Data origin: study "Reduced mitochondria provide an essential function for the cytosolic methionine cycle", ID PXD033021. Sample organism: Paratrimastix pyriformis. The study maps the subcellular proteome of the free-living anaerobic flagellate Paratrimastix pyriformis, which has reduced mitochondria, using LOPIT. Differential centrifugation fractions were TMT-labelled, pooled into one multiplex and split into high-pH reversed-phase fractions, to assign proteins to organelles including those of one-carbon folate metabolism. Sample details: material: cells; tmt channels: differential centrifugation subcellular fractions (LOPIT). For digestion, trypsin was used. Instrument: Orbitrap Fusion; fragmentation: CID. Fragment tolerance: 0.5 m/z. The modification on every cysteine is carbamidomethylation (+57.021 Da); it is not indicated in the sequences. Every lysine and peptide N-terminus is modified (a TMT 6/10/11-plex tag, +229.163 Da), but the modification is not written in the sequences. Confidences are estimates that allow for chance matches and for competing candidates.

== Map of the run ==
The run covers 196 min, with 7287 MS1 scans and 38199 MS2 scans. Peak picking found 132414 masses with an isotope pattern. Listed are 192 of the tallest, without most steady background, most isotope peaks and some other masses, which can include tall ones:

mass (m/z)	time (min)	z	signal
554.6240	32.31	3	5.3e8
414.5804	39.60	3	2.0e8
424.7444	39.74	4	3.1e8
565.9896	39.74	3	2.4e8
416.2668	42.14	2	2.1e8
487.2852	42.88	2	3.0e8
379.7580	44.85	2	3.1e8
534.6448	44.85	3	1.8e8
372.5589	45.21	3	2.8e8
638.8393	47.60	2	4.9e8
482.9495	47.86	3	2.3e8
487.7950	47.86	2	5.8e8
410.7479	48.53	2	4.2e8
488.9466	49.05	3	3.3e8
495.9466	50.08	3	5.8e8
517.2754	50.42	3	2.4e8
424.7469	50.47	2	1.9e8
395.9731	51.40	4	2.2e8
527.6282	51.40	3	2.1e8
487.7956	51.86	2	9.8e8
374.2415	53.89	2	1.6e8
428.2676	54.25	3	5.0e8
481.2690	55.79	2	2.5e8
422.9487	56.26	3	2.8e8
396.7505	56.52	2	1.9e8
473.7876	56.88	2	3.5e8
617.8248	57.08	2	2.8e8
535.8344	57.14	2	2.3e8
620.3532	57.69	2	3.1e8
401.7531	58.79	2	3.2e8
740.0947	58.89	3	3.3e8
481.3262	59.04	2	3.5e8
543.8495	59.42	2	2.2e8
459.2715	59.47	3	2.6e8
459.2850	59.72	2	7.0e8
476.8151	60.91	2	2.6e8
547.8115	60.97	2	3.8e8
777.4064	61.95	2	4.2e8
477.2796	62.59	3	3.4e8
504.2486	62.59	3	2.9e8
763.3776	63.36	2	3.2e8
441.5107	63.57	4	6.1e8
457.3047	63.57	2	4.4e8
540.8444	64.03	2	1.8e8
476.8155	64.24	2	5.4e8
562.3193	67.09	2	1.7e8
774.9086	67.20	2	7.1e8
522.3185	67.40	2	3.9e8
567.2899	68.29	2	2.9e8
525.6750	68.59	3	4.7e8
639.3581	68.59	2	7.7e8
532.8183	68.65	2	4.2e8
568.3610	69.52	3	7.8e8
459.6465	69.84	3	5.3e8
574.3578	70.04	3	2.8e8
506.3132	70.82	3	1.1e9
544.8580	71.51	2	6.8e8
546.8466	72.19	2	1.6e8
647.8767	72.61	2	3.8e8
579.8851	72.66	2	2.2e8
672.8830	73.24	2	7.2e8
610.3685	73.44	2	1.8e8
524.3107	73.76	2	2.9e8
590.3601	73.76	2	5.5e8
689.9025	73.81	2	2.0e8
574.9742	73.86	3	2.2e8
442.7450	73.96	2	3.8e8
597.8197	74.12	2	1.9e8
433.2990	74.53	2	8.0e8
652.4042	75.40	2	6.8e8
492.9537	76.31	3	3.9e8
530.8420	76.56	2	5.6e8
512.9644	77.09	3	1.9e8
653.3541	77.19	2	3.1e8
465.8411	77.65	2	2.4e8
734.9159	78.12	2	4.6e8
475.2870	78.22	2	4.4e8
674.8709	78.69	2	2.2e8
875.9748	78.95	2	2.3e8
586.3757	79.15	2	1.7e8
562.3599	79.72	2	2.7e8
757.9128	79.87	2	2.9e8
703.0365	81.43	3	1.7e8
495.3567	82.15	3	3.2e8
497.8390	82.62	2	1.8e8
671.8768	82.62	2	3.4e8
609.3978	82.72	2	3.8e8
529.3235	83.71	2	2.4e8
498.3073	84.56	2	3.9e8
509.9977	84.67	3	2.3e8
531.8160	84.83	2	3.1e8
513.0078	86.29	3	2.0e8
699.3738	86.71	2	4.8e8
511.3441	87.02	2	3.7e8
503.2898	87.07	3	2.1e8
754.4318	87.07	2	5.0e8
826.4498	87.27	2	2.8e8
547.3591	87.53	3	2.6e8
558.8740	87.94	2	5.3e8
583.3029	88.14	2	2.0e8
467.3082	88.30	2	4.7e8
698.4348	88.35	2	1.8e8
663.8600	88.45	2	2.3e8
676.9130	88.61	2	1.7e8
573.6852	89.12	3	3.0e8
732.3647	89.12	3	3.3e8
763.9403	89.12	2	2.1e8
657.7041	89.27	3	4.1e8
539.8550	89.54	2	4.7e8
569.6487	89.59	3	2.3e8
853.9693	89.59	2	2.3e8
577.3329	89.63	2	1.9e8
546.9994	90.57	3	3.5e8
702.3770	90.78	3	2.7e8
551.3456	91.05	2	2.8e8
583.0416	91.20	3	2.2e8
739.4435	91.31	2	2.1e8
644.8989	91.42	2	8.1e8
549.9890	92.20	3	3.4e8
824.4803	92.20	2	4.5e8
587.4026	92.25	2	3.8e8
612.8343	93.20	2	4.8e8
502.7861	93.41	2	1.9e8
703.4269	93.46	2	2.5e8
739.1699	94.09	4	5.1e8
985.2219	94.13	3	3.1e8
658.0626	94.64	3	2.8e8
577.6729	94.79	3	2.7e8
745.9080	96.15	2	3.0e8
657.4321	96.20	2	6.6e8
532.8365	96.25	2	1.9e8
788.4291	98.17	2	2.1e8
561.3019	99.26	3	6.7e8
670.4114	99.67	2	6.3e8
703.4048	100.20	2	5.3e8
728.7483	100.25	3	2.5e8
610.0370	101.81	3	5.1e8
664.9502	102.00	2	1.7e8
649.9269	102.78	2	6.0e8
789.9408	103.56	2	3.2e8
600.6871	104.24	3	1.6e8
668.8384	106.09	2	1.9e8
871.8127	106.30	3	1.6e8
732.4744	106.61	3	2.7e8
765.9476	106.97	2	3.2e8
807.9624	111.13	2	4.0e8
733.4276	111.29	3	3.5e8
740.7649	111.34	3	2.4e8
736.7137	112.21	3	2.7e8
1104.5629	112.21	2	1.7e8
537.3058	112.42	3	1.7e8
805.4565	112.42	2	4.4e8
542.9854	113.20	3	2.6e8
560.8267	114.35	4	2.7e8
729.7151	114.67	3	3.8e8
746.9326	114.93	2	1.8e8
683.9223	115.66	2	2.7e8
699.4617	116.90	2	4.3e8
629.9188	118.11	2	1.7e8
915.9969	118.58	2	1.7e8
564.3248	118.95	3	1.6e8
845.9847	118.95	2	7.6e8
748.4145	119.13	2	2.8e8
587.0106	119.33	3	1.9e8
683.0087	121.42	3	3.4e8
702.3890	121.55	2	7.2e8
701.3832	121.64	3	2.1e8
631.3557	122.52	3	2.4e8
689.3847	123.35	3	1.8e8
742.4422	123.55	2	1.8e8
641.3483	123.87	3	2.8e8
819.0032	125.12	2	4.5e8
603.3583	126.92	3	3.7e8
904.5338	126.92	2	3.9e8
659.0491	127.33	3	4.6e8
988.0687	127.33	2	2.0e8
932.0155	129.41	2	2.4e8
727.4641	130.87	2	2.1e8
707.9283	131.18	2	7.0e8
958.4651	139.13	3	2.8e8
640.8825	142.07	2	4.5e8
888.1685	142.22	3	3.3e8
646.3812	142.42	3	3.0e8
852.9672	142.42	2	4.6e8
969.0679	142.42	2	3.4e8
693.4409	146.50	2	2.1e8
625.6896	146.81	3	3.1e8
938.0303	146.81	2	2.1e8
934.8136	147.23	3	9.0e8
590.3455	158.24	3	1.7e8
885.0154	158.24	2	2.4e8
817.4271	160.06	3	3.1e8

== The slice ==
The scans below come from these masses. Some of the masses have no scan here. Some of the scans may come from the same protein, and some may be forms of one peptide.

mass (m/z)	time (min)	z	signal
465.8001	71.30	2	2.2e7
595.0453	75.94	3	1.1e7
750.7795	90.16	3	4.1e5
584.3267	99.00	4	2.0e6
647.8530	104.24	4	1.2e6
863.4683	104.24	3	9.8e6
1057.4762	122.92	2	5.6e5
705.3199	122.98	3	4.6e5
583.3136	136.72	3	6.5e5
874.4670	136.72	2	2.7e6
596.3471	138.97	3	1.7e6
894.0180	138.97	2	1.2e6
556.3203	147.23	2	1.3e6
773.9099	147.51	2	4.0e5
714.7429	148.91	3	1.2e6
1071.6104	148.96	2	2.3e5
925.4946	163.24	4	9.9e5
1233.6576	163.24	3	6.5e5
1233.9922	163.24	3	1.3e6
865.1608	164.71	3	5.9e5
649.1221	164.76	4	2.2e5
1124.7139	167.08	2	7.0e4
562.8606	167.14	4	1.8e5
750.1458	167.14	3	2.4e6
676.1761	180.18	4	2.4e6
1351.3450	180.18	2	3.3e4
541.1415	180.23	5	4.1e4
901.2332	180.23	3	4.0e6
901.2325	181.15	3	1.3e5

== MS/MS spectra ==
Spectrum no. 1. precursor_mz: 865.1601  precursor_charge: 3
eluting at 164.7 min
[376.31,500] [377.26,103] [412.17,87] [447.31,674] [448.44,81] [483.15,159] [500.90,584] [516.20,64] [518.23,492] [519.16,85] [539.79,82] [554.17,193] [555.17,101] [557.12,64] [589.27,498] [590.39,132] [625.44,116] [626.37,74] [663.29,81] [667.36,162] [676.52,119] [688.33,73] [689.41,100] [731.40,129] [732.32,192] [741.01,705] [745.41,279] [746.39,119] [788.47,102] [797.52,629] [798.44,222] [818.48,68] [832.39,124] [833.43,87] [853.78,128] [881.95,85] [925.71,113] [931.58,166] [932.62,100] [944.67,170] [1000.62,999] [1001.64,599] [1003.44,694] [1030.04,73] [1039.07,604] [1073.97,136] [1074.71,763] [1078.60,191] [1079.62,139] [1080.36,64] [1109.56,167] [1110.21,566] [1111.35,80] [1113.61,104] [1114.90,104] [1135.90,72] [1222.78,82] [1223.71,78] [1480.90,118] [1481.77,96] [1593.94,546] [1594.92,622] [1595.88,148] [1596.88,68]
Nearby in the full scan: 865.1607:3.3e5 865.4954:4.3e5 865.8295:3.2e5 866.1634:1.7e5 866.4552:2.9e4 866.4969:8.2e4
Sequence: FLGLASLFGSEELPASGVAAAK
Estimated confidence: high
Ions assigned:
| m/z | ion |
|---|---|
| 376.31 | y1 |
| 447.31 | y2 |
| 518.23 | y3 |
| 589.27 | y4 |
| 688.33 | y5 |
| 745.41 | y6 |
| 1000.62 | y9 |
| 500.90 | y9++ |
| 1113.61 | y10 |
| 731.40 | b5 |
| 818.48 | b6 |
| 931.58 | b7 |
| 1078.60 | b8 |
| 539.79 | b8++ |
| 1222.78 | b10 |
| 676.52 | b11++ |
| 1480.90 | b12 |
| 741.01 | b12++ |
| 1593.94 | b13 |
| 797.52 | b13++ |
| 881.95 | b15++ |
| 1003.44 | b18++ |
| 1073.97 | b20++ |
| 667.36 | b11-H2O++ |
| 788.47 | b13-H2O++ |
| 944.67 | b17-H2O++ |
| 832.39 | y7 or y15++ |
| 1109.56 | b21++ or y21++ |
| 448.44 | y2 13C |
| 519.16 | y3 13C |
| 590.39 | y4 13C |
| 746.39 | y6 13C |
| 932.62 | b7 13C |
| 1001.64 | y9 13C |
| 1079.62 | b8 13C |
| 1223.71 | b10 13C |
| 1481.77 | b12 13C |
| 1594.92 | b13 13C |

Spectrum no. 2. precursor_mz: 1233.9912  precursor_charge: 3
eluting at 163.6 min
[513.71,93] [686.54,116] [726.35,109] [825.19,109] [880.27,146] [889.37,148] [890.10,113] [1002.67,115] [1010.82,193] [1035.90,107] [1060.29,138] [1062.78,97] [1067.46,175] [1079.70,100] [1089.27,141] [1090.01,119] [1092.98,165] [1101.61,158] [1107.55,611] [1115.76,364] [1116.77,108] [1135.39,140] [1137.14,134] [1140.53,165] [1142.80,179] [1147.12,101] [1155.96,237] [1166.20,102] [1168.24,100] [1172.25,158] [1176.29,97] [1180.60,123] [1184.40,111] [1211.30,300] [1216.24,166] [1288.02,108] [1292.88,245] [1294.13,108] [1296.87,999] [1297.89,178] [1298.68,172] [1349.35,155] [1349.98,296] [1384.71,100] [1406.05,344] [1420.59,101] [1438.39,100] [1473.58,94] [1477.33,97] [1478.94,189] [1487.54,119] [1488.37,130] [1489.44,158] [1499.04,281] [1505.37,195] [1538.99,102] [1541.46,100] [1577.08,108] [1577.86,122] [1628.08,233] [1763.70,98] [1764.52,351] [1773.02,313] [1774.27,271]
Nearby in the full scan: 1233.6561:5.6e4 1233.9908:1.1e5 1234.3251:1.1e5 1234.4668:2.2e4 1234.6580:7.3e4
Sequence: QSMQQCDSLLRPLLGGQSLLELIYPAPTANR with an M+1 precursor
Estimated confidence: fairly high
Ions assigned:
| m/z | ion |
|---|---|
| 726.35 | y7 |
| 889.37 | y8 |
| 1002.67 | y9 |
| 1115.76 | y10 |
| 1140.53 | y21++ |
| 1296.87 | y24++ |
| 1628.08 | y29++ |
| 1107.55 | b7 |
| 1420.59 | b10 |
| 1292.88 | b21++ |
| 1349.35 | b22++ |
| 1406.05 | b23++ |
| 1487.54 | b24++ |
| 1116.77 | y10 13C |

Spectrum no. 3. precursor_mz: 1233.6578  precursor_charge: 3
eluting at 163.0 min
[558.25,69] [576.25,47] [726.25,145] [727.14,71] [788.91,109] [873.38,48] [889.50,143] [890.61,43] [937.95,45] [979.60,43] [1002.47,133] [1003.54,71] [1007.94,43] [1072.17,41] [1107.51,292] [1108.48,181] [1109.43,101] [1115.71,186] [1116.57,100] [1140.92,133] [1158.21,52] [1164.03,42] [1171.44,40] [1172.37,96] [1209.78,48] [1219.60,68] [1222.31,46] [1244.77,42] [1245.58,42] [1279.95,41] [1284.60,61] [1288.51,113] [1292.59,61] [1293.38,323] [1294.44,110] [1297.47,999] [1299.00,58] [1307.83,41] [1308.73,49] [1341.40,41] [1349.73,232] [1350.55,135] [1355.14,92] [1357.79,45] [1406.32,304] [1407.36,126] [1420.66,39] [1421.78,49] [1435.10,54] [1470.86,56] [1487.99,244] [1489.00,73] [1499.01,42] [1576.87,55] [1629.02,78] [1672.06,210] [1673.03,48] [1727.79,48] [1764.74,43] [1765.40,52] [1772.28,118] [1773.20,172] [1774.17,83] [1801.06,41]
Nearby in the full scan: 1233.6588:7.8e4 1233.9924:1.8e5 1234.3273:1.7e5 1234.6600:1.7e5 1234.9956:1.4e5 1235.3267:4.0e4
Sequence: QSMQQCDSLLRPLLGGQSLLELIYPAPTANR
Estimated confidence: fairly high
Ions assigned:
| m/z | ion |
|---|---|
| 726.25 | y7 |
| 889.50 | y8 |
| 1002.47 | y9 |
| 1115.71 | y10 |
| 1244.77 | y11 |
| 1357.79 | y12 |
| 1470.86 | y13 |
| 576.25 | b3 |
| 1107.51 | b7 |
| 1420.66 | b10 |
| 1576.87 | b11 |
| 788.91 | b11++ |
| 727.14 | y7 13C |
| 890.61 | y8 13C |
| 1003.54 | y9 13C |
| 1108.48 | b7 13C |
| 1116.57 | y10 13C |

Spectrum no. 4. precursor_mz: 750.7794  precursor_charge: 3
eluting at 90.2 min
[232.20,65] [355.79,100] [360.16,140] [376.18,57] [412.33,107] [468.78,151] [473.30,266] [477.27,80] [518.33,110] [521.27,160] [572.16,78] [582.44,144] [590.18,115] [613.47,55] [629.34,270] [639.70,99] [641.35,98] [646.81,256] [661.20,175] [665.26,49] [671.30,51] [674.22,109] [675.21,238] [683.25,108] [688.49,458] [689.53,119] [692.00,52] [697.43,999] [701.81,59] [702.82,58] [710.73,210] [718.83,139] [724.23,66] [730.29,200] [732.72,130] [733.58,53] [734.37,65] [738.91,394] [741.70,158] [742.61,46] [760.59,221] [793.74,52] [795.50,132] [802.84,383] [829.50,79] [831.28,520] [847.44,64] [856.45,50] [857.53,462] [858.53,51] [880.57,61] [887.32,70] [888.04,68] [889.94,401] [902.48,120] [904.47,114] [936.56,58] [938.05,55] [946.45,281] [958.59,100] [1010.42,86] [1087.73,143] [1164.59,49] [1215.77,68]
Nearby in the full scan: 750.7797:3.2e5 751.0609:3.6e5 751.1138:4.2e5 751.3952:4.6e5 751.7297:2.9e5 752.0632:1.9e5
Sequence: GTNAHIIVQETPVALTK
Estimated confidence: high
Ions assigned:
| m/z | ion |
|---|---|
| 376.18 | y1 |
| 477.27 | y2 |
| 760.59 | y5 |
| 857.53 | y6 |
| 958.59 | y7 |
| 1087.73 | y8 |
| 1215.77 | y9 |
| 355.79 | b5++ |
| 412.33 | b6++ |
| 936.56 | b7 |
| 468.78 | b7++ |
| 518.33 | b8++ |
| 582.44 | b9++ |
| 646.81 | b10++ |
| 697.43 | b11++ |
| 831.28 | b14++ |
| 938.05 | b16++ |
| 688.49 | b11-H2O++ |
| 360.16 | a2 |
| 795.50 | b13++ or a6 |
| 858.53 | y6 13C |

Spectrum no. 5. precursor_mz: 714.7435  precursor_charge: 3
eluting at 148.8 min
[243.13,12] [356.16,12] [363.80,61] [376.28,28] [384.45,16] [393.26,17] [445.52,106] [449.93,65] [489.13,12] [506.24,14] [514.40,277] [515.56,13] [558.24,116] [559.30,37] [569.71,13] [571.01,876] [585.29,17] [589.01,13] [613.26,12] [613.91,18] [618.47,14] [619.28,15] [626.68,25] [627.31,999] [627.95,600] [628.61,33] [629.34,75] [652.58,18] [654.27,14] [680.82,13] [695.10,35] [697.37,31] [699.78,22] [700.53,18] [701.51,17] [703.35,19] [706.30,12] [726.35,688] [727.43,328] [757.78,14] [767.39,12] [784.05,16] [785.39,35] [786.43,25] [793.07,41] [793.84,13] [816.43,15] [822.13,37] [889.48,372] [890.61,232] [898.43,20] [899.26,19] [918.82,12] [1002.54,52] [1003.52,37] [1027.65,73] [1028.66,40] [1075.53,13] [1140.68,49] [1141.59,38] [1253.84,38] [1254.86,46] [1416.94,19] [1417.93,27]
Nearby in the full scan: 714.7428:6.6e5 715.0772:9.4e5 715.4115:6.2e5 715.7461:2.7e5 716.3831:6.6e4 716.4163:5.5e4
Relative to scan 3, the neutral mass is about 1556.74 Da lighter. Shared peaks include that scan's y7, y8 and y9.
Sequence: LGGQSLLELIYPAPTANR
Estimated confidence: high
Ions assigned:
| m/z | ion |
|---|---|
| 629.34 | y6 |
| 726.35 | y7 |
| 363.80 | y7++ |
| 889.48 | y8 |
| 445.52 | y8++ |
| 1002.54 | y9 |
| 785.39 | b6 |
| 1027.65 | b8 |
| 514.40 | b8++ |
| 1140.68 | b9 |
| 571.01 | b9++ |
| 1253.84 | b10 |
| 627.31 | b10++ |
| 793.07 | b13++ |
| 558.24 | y5 or y10++ |
| 727.43 | y7 13C |
| 890.61 | y8 13C |
| 1003.52 | y9 13C |
| 1028.66 | b8 13C |
| 1141.59 | b9 13C |

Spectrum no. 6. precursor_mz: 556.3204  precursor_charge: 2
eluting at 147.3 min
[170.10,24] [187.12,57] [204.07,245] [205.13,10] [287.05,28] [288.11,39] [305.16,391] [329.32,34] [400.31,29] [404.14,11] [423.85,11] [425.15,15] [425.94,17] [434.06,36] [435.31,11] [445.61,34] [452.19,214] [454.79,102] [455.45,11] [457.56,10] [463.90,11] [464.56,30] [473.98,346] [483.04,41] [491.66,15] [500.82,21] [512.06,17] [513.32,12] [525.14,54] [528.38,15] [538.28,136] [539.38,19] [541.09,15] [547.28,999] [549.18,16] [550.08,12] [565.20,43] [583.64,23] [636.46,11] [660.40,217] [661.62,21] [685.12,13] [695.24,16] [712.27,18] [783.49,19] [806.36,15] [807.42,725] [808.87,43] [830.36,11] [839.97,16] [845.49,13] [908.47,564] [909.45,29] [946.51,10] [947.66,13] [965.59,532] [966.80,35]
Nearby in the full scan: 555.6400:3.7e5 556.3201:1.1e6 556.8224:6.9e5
Sequence: VAFLFTGQ
Estimated confidence: high
Ions assigned:
| m/z | ion |
|---|---|
| 204.07 | y2 |
| 305.16 | y3 |
| 452.19 | y4 |
| 565.20 | y5 |
| 329.32 | b1 |
| 400.31 | b2 |
| 660.40 | b4 |
| 807.42 | b5 |
| 908.47 | b6 |
| 965.59 | b7 |
| 187.12 | y2-NH3 |
| 287.05 | y3-H2O |
| 288.11 | y3-NH3 |
| 909.45 | b6 13C |

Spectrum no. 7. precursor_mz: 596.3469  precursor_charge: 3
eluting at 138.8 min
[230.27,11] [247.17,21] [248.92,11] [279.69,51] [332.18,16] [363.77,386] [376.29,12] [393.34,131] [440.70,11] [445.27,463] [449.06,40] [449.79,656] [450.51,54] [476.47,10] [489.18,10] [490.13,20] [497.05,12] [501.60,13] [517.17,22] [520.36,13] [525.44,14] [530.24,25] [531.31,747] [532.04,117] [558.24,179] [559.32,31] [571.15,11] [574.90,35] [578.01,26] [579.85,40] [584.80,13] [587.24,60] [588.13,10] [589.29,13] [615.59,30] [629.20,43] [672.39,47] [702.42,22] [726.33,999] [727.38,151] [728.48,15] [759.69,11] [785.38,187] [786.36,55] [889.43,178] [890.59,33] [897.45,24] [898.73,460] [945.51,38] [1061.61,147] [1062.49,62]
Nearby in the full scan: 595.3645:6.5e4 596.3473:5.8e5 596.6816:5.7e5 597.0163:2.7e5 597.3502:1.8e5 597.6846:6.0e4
Relative to scan 5, the neutral mass is about 355.19 Da lighter. Recurring here: scan 5's y6, y7, y7++, y8 and y8++. Shifted by that mass, divided by the ion's charge: scan 5's b8 to 672.39 (b4 here), b9 to 785.38 (b5 here), b9++ to 393.34 (b5++ here), b10 to 898.73 (b6 here), b10++ to 449.79 (b6++ here).
Sequence: SLLELIYPAPTANR
Estimated confidence: fairly high
Ions assigned:
| m/z | ion |
|---|---|
| 558.24 | y5 |
| 279.69 | y5++ |
| 629.20 | y6 |
| 726.33 | y7 |
| 363.77 | y7++ |
| 889.43 | y8 |
| 445.27 | y8++ |
| 672.39 | b4 |
| 785.38 | b5 |
| 393.34 | b5++ |
| 898.73 | b6 |
| 449.79 | b6++ |
| 1061.61 | b7 |
| 531.31 | b7++ |
| 579.85 | b8++ |
| 615.59 | b9++ |
| 559.32 | y5 13C |
| 727.38 | y7 13C |
| 786.36 | b5 13C |
| 890.59 | y8 13C |
| 1062.49 | b7 13C |

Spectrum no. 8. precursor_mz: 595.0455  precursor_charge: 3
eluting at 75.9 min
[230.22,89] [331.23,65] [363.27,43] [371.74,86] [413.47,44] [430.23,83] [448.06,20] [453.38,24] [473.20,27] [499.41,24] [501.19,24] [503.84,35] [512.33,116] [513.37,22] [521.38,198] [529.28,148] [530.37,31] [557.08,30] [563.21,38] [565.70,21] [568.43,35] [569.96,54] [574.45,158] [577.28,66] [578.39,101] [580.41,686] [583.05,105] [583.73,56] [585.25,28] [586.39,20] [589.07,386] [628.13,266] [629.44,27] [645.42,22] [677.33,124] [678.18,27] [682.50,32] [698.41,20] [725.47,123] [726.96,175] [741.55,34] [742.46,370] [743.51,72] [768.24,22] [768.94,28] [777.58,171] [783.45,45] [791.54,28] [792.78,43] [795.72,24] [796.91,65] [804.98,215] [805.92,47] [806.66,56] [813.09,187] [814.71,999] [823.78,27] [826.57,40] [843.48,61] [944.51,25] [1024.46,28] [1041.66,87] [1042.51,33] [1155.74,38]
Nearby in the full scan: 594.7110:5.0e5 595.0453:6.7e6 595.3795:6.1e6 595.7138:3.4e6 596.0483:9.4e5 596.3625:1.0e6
Sequence: TVVVNPTTPLKR
Estimated confidence: high
Ions assigned:
| m/z | ion |
|---|---|
| 645.42 | y3 |
| 843.48 | y5 |
| 944.51 | y6 |
| 1155.74 | y8 |
| 578.39 | y8++ |
| 628.13 | y9++ |
| 677.33 | y10++ |
| 726.96 | y11++ |
| 331.23 | b1 |
| 430.23 | b2 |
| 529.28 | b3 |
| 804.98 | b11++ |
| 371.74 | y4++ or b5++ |
| 521.38 | y7++ or b8++ |
| 725.47 | y4-NH3 or b5-NH3 |
| 742.46 | y4 or b5 |
| 1041.66 | y7 or b8 |
| 589.07 | precursor-H2O+++ |
| 530.37 | b3 13C |

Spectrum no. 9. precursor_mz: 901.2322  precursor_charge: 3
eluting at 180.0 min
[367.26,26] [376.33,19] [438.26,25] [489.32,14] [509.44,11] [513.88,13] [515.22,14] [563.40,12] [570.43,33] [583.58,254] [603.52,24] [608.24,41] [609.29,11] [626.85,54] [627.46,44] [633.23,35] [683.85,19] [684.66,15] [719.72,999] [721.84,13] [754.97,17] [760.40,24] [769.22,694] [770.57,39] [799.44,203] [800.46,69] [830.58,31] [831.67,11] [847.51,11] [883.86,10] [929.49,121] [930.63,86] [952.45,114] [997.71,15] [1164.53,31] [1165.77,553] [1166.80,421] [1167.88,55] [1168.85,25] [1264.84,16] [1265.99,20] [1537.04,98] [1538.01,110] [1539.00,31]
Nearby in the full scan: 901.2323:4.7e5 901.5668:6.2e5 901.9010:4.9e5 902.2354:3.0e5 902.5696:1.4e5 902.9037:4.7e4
Sequence: TLAPAFVPLLNAVPAVVPVNLK
Estimated confidence: high
Ions assigned:
| m/z | ion |
|---|---|
| 603.52 | y3 |
| 799.44 | y5 |
| 1165.77 | y9 |
| 583.58 | y9++ |
| 633.23 | y10++ |
| 830.58 | b6 |
| 929.49 | b7 |
| 570.43 | b9++ |
| 719.72 | b12++ |
| 1537.04 | b13 |
| 769.22 | b13++ |
| 952.45 | b17++ |
| 800.46 | y5 13C |
| 831.67 | b6 13C |
| 930.63 | b7 13C |
| 1166.80 | y9 13C |
| 1538.01 | b13 13C |

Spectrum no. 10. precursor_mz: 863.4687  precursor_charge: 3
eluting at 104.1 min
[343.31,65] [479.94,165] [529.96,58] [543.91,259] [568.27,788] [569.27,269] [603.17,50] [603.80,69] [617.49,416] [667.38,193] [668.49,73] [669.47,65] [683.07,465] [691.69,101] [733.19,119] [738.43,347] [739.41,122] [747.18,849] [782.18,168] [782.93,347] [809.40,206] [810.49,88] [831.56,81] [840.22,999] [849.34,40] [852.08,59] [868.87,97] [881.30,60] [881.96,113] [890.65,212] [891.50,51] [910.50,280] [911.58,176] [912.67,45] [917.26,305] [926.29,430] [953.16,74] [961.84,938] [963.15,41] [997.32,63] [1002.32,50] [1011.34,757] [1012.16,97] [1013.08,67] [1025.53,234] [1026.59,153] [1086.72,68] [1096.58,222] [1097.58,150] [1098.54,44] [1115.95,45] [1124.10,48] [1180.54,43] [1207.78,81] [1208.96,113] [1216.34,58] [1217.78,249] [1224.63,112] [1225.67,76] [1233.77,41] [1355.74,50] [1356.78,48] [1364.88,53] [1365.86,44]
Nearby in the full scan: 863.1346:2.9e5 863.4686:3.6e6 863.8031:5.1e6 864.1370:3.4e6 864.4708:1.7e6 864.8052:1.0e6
Sequence: EKLEQFMQADTAAVPQPAR
Estimated confidence: high
Ions assigned:
| m/z | ion |
|---|---|
| 343.31 | y3 |
| 568.27 | y5 |
| 667.38 | y6 |
| 738.43 | y7 |
| 809.40 | y8 |
| 910.50 | y9 |
| 1025.53 | y10 |
| 1096.58 | y11 |
| 1224.63 | y12 |
| 1355.74 | y13 |
| 479.94 | b4++ |
| 1086.72 | b5 |
| 543.91 | b5++ |
| 1233.77 | b6 |
| 617.49 | b6++ |
| 1364.88 | b7 |
| 683.07 | b7++ |
| 747.18 | b8++ |
| 782.93 | b9++ |
| 840.22 | b10++ |
| 890.65 | b11++ |
| 926.29 | b12++ |
| 961.84 | b13++ |
| 1011.34 | b14++ |
| 1207.78 | b18++ |
| 603.80 | y12-H2O++ |
| 917.26 | b12-H2O++ |
| 881.96 | b11-NH3++ or b11-H2O++ |
| 569.27 | y5 13C |
| 668.49 | y6 13C |
| 739.41 | y7 13C |
| 810.49 | y8 13C |
| 911.58 | y9 13C |
| 1026.59 | y10 13C |
| 1097.58 | y11 13C |
| 1225.67 | y12 13C |
| 1356.78 | y13 13C |
| 1365.86 | b7 13C |

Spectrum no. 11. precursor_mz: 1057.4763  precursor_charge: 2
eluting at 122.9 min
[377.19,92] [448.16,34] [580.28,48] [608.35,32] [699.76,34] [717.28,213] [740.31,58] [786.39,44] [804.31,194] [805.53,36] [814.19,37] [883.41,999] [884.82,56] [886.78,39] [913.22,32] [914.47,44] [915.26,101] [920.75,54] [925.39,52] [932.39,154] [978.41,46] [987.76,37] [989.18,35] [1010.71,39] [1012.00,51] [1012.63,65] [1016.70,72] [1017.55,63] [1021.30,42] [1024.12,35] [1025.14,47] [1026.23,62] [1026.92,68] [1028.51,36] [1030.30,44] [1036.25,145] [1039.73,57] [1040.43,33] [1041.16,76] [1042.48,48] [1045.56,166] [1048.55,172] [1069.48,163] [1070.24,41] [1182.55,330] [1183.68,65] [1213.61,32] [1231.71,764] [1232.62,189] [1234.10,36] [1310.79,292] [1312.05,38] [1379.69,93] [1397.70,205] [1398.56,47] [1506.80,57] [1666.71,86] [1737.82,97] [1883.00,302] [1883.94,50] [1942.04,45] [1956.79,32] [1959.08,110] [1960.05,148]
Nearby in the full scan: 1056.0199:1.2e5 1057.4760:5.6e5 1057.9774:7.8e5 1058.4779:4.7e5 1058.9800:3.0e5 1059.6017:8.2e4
Sequence: FACCDWIQSPSWDGR
Estimated confidence: high
Ions assigned:
| m/z | ion |
|---|---|
| 717.28 | y6 |
| 804.31 | y7 |
| 932.39 | y8 |
| 1045.56 | y9 |
| 1231.71 | y10 |
| 1506.80 | y12 |
| 1666.71 | y13 |
| 1737.82 | y14 |
| 377.19 | b1 |
| 448.16 | b2 |
| 608.35 | b3 |
| 883.41 | b5 |
| 1069.48 | b6 |
| 1182.55 | b7 |
| 1310.79 | b8 |
| 1397.70 | b9 |
| 1883.00 | b13 |
| 786.39 | y7-H2O |
| 914.47 | y8-H2O |
| 1028.51 | y9-NH3 |
| 1213.61 | y10-H2O |
| 1379.69 | b9-H2O |
| 580.28 | a3 |
| 740.31 | a4 |
| 1048.55 | precursor-H2O++ |
| 1183.68 | b7 13C |
| 1232.62 | y10 13C |
| 1398.56 | b9 13C |
| 1883.94 | b13 13C |

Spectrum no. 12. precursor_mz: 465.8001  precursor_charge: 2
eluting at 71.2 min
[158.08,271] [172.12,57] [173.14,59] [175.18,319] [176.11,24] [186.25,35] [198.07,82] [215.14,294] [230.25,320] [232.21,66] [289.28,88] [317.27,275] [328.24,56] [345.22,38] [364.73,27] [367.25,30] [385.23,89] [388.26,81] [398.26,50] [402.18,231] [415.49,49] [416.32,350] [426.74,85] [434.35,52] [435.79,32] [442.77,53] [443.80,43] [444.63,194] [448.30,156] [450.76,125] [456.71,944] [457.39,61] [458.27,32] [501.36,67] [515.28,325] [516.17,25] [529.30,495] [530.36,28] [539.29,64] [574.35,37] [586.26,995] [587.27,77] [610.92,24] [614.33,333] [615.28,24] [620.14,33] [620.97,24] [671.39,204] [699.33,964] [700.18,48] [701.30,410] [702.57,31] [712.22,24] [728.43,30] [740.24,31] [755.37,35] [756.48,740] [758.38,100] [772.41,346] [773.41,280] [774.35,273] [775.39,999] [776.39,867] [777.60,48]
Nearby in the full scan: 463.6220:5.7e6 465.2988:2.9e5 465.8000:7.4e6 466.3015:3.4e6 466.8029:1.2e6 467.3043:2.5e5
Sequence: SVLGIGR
Estimated confidence: high
Ions assigned:
| m/z | ion |
|---|---|
| 175.18 | y1 |
| 232.21 | y2 |
| 345.22 | y3 |
| 402.18 | y4 |
| 515.28 | y5 |
| 614.33 | y6 |
| 317.27 | b1 |
| 416.32 | b2 |
| 529.30 | b3 |
| 586.26 | b4 |
| 699.33 | b5 |
| 756.48 | b6 |
| 158.08 | y1-NH3 |
| 215.14 | y2-NH3 |
| 328.24 | y3-NH3 |
| 385.23 | y4-NH3 |
| 398.26 | b2-H2O |
| 289.28 | a1 |
| 388.26 | a2 |
| 501.36 | a3 |
| 671.39 | a5 |
| 456.71 | precursor-H2O++ |
| 516.17 | y5 13C |
| 530.36 | b3 13C |
| 587.27 | b4 13C |
| 615.28 | y6 13C |
| 700.18 | b5 13C |

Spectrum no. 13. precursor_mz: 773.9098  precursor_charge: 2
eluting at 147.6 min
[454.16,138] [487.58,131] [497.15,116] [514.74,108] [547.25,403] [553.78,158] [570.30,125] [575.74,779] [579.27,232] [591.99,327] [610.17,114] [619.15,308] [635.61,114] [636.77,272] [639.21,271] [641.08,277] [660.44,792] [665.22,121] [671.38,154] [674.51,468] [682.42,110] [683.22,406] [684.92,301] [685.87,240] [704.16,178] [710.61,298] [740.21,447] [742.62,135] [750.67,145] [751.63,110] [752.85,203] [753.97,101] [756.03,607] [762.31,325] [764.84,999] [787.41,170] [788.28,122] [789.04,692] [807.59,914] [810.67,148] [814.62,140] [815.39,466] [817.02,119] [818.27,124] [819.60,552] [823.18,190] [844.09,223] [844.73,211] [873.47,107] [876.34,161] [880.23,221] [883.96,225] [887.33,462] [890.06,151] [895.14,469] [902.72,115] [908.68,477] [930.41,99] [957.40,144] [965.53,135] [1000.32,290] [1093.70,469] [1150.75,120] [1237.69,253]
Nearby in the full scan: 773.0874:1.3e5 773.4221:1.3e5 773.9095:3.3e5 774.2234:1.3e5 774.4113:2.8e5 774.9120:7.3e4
Against scan 6, this peptide measures about 435.18 Da heavier. The peaks in common include scan 6's b4, b5, b6 and b7. Shifted by that mass: that scan's y2 to 639.21 (y6 here), y3 to 740.21 (y7 here), y4 to 887.33 (y8 here), y5 to 1000.32 (y9 here).
Sequence: VAFLFTGQGSQY
Estimated confidence: high
Ions assigned:
| m/z | ion |
|---|---|
| 454.16 | y4 |
| 639.21 | y6 |
| 740.21 | y7 |
| 887.33 | y8 |
| 1000.32 | y9 |
| 547.25 | b3 |
| 660.44 | b4 |
| 807.59 | b5 |
| 908.68 | b6 |
| 965.53 | b7 |
| 1093.70 | b8 |
| 1150.75 | b9 |
| 1237.69 | b10 |
| 764.84 | precursor-H2O++ |

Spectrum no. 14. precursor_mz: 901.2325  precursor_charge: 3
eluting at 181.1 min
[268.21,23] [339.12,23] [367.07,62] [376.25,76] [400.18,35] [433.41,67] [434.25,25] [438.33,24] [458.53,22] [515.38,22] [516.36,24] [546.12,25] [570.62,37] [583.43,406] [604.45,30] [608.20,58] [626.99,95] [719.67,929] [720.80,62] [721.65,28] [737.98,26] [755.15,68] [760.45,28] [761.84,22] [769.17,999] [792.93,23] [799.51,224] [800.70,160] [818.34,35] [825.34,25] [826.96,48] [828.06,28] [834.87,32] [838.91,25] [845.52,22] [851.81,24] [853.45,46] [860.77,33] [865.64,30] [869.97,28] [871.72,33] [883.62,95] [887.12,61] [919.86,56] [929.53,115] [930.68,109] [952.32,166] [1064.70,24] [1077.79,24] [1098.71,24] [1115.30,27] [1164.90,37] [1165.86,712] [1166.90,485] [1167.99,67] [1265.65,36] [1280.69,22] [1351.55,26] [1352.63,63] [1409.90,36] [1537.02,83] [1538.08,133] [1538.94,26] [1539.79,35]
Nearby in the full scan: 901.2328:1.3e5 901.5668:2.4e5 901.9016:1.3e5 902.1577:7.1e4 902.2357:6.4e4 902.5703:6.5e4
The same precursor as scan 9. Shared peaks include that scan's b7, b12++, b13, b13++, b17++, y5, y9 and y9++.
Sequence: TLAPAFVPLLNAVPAVVPVNLK
Estimated confidence: fairly high
Ions assigned:
| m/z | ion |
|---|---|
| 376.25 | y1 |
| 799.51 | y5 |
| 1165.86 | y9 |
| 583.43 | y9++ |
| 887.12 | y15++ |
| 515.38 | b3 |
| 929.53 | b7 |
| 626.99 | b10++ |
| 719.67 | b12++ |
| 1537.02 | b13 |
| 769.17 | b13++ |
| 952.32 | b17++ |
| 1166.90 | y9 13C |

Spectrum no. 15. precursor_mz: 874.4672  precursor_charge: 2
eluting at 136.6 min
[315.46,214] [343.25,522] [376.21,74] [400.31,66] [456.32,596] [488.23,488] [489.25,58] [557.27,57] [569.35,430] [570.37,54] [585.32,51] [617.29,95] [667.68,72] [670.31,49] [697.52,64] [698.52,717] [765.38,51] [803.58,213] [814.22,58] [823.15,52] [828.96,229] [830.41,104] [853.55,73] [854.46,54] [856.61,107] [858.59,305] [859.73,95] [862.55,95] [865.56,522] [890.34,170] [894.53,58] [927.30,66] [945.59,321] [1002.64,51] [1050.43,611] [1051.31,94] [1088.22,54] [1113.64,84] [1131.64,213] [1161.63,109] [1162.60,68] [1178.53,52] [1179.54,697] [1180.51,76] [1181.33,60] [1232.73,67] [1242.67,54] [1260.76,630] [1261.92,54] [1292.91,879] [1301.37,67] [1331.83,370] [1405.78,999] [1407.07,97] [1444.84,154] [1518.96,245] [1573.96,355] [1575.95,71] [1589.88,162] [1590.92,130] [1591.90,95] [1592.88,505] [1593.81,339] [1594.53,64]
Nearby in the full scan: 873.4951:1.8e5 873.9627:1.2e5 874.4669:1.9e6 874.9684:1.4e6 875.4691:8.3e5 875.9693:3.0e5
Sequence: LLLECSWEALER
Estimated confidence: high
Ions assigned:
| m/z | ion |
|---|---|
| 488.23 | y4 |
| 617.29 | y5 |
| 803.58 | y6 |
| 890.34 | y7 |
| 1050.43 | y8 |
| 1179.54 | y9 |
| 1292.91 | y10 |
| 1405.78 | y11 |
| 343.25 | b1 |
| 456.32 | b2 |
| 569.35 | b3 |
| 698.52 | b4 |
| 858.59 | b5 |
| 945.59 | b6 |
| 1131.64 | b7 |
| 1260.76 | b8 |
| 1331.83 | b9 |
| 1444.84 | b10 |
| 1573.96 | b11 |
| 400.31 | y3-NH3 |
| 1161.63 | y9-H2O |
| 1113.64 | b7-H2O |
| 1242.67 | b8-H2O |
| 315.46 | a1 |
| 830.41 | a5 |
| 1232.73 | a8 |
| 865.56 | precursor-H2O++ |
| 489.25 | y4 13C |
| 570.37 | b3 13C |
| 859.73 | b5 13C |
| 1051.31 | y8 13C |
| 1180.51 | y9 13C |
| 1261.92 | b8 13C |

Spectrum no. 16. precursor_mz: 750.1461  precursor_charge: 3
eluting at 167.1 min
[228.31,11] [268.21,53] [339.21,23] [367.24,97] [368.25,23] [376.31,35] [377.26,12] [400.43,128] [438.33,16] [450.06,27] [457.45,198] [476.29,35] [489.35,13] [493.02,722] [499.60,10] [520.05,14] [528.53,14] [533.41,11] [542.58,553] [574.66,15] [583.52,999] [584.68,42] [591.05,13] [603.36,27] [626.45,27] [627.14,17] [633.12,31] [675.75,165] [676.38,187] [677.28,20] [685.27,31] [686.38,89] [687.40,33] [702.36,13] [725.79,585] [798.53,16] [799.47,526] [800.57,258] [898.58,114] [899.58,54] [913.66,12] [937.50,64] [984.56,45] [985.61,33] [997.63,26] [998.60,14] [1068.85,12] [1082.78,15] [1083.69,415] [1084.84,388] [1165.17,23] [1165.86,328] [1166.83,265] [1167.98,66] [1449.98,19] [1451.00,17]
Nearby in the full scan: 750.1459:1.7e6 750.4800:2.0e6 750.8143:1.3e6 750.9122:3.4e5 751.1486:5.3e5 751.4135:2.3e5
Against scan 9, the neutral mass is about 453.26 Da lighter. Recurring here: scan 9's y3, y9, y9++ and y10++. Shifted by that mass, divided by the ion's charge: scan 9's b7 to 476.29 (b2 here), b12++ to 493.02 (b7++ here), b13 to 1083.69 (b8 here), b13++ to 542.58 (b8++ here).
Sequence: FVPLLNAVPAVVPVNLK
Estimated confidence: high
Ions assigned:
| m/z | ion |
|---|---|
| 376.31 | y1 |
| 489.35 | y2 |
| 603.36 | y3 |
| 898.58 | y6 |
| 450.06 | y6++ |
| 997.63 | y7 |
| 1165.86 | y9 |
| 583.52 | y9++ |
| 633.12 | y10++ |
| 476.29 | b2 |
| 686.38 | b4 |
| 457.45 | b6++ |
| 984.56 | b7 |
| 493.02 | b7++ |
| 1083.69 | b8 |
| 542.58 | b8++ |
| 626.45 | b10++ |
| 676.38 | b11++ |
| 400.43 | y5++ or b5++ |
| 725.79 | y12++ or b12++ |
| 799.47 | y5 or b5 |
| 687.40 | b4 13C |
| 899.58 | y6 13C |
| 985.61 | b7 13C |
| 998.60 | y7 13C |
| 1166.83 | y9 13C |

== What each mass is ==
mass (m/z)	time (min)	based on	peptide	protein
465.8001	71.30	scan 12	SVLGIGR	Narbonolide/10-deoxymethynolide synthase PikA1 (A0ABQ8U9J5)
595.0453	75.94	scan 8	TVVVNPTTPLKR	Narbonolide/10-deoxymethynolide synthase PikA1 (A0ABQ8U9J5)
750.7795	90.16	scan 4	GTNAHIIVQETPVALTK	Narbonolide/10-deoxymethynolide synthase PikA1 (A0ABQ8U9J5)
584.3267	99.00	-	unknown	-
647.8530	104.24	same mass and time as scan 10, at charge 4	EKLEQFMQADTAAVPQPAR	Narbonolide/10-deoxymethynolide synthase PikA1 (A0ABQ8U9J5)
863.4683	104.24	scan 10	EKLEQFMQADTAAVPQPAR	Narbonolide/10-deoxymethynolide synthase PikA1 (A0ABQ8U9J5)
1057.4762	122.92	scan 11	FACCDWIQSPSWDGR	Narbonolide/10-deoxymethynolide synthase PikA1 (A0ABQ8U9J5)
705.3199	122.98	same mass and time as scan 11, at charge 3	FACCDWIQSPSWDGR	Narbonolide/10-deoxymethynolide synthase PikA1 (A0ABQ8U9J5)
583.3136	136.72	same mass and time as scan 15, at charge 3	LLLECSWEALER	Narbonolide/10-deoxymethynolide synthase PikA1 (A0ABQ8U9J5)
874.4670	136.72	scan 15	LLLECSWEALER	Narbonolide/10-deoxymethynolide synthase PikA1 (A0ABQ8U9J5)
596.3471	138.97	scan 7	SLLELIYPAPTANR	Narbonolide/10-deoxymethynolide synthase PikA1 (A0ABQ8U9J5)
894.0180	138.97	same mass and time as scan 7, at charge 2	SLLELIYPAPTANR	Narbonolide/10-deoxymethynolide synthase PikA1 (A0ABQ8U9J5)
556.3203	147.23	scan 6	VAFLFTGQ	Narbonolide/10-deoxymethynolide synthase PikA1 (A0ABQ8U9J5)
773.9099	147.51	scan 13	VAFLFTGQGSQY	Narbonolide/10-deoxymethynolide synthase PikA1 (A0ABQ8U9J5)
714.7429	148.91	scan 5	LGGQSLLELIYPAPTANR	Narbonolide/10-deoxymethynolide synthase PikA1 (A0ABQ8U9J5)
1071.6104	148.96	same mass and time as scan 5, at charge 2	LGGQSLLELIYPAPTANR	Narbonolide/10-deoxymethynolide synthase PikA1 (A0ABQ8U9J5)
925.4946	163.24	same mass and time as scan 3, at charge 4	QSMQQCDSLLRPLLGGQSLLELIYPAPTANR	Narbonolide/10-deoxymethynolide synthase PikA1 (A0ABQ8U9J5)
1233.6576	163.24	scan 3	QSMQQCDSLLRPLLGGQSLLELIYPAPTANR	Narbonolide/10-deoxymethynolide synthase PikA1 (A0ABQ8U9J5)
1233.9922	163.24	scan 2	QSMQQCDSLLRPLLGGQSLLELIYPAPTANR with an M+1 precursor	Narbonolide/10-deoxymethynolide synthase PikA1 (A0ABQ8U9J5)
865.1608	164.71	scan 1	FLGLASLFGSEELPASGVAAAK	Narbonolide/10-deoxymethynolide synthase PikA1 (A0ABQ8U9J5)
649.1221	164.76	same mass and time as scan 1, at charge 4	FLGLASLFGSEELPASGVAAAK	Narbonolide/10-deoxymethynolide synthase PikA1 (A0ABQ8U9J5)
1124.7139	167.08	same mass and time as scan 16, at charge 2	FVPLLNAVPAVVPVNLK	Narbonolide/10-deoxymethynolide synthase PikA1 (A0ABQ8U9J5)
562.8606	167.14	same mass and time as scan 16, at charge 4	FVPLLNAVPAVVPVNLK	Narbonolide/10-deoxymethynolide synthase PikA1 (A0ABQ8U9J5)
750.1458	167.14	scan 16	FVPLLNAVPAVVPVNLK	Narbonolide/10-deoxymethynolide synthase PikA1 (A0ABQ8U9J5)
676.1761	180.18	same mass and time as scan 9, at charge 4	TLAPAFVPLLNAVPAVVPVNLK	Narbonolide/10-deoxymethynolide synthase PikA1 (A0ABQ8U9J5)
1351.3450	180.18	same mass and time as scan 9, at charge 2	TLAPAFVPLLNAVPAVVPVNLK	Narbonolide/10-deoxymethynolide synthase PikA1 (A0ABQ8U9J5)
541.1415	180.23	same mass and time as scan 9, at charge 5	TLAPAFVPLLNAVPAVVPVNLK	Narbonolide/10-deoxymethynolide synthase PikA1 (A0ABQ8U9J5)
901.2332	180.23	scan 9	TLAPAFVPLLNAVPAVVPVNLK	Narbonolide/10-deoxymethynolide synthase PikA1 (A0ABQ8U9J5)
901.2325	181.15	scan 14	TLAPAFVPLLNAVPAVVPVNLK	Narbonolide/10-deoxymethynolide synthase PikA1 (A0ABQ8U9J5)

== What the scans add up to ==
- Scans 1, 2, 3, 4, 5, 6, 7, 8, 9, 10, 11, 12, 13, 14, 15 and 16: 14 peptides of Narbonolide/10-deoxymethynolide synthase PikA1 (PAPYR_8948, A0ABQ8U9J5). These scans cover residues 7398-7412, 7565-7586, 7748-7766, 8010-8021, 8302-8323, 8344-8360, 8448-8466, 8469-8480 and 8496-8526 of its 17079 residues.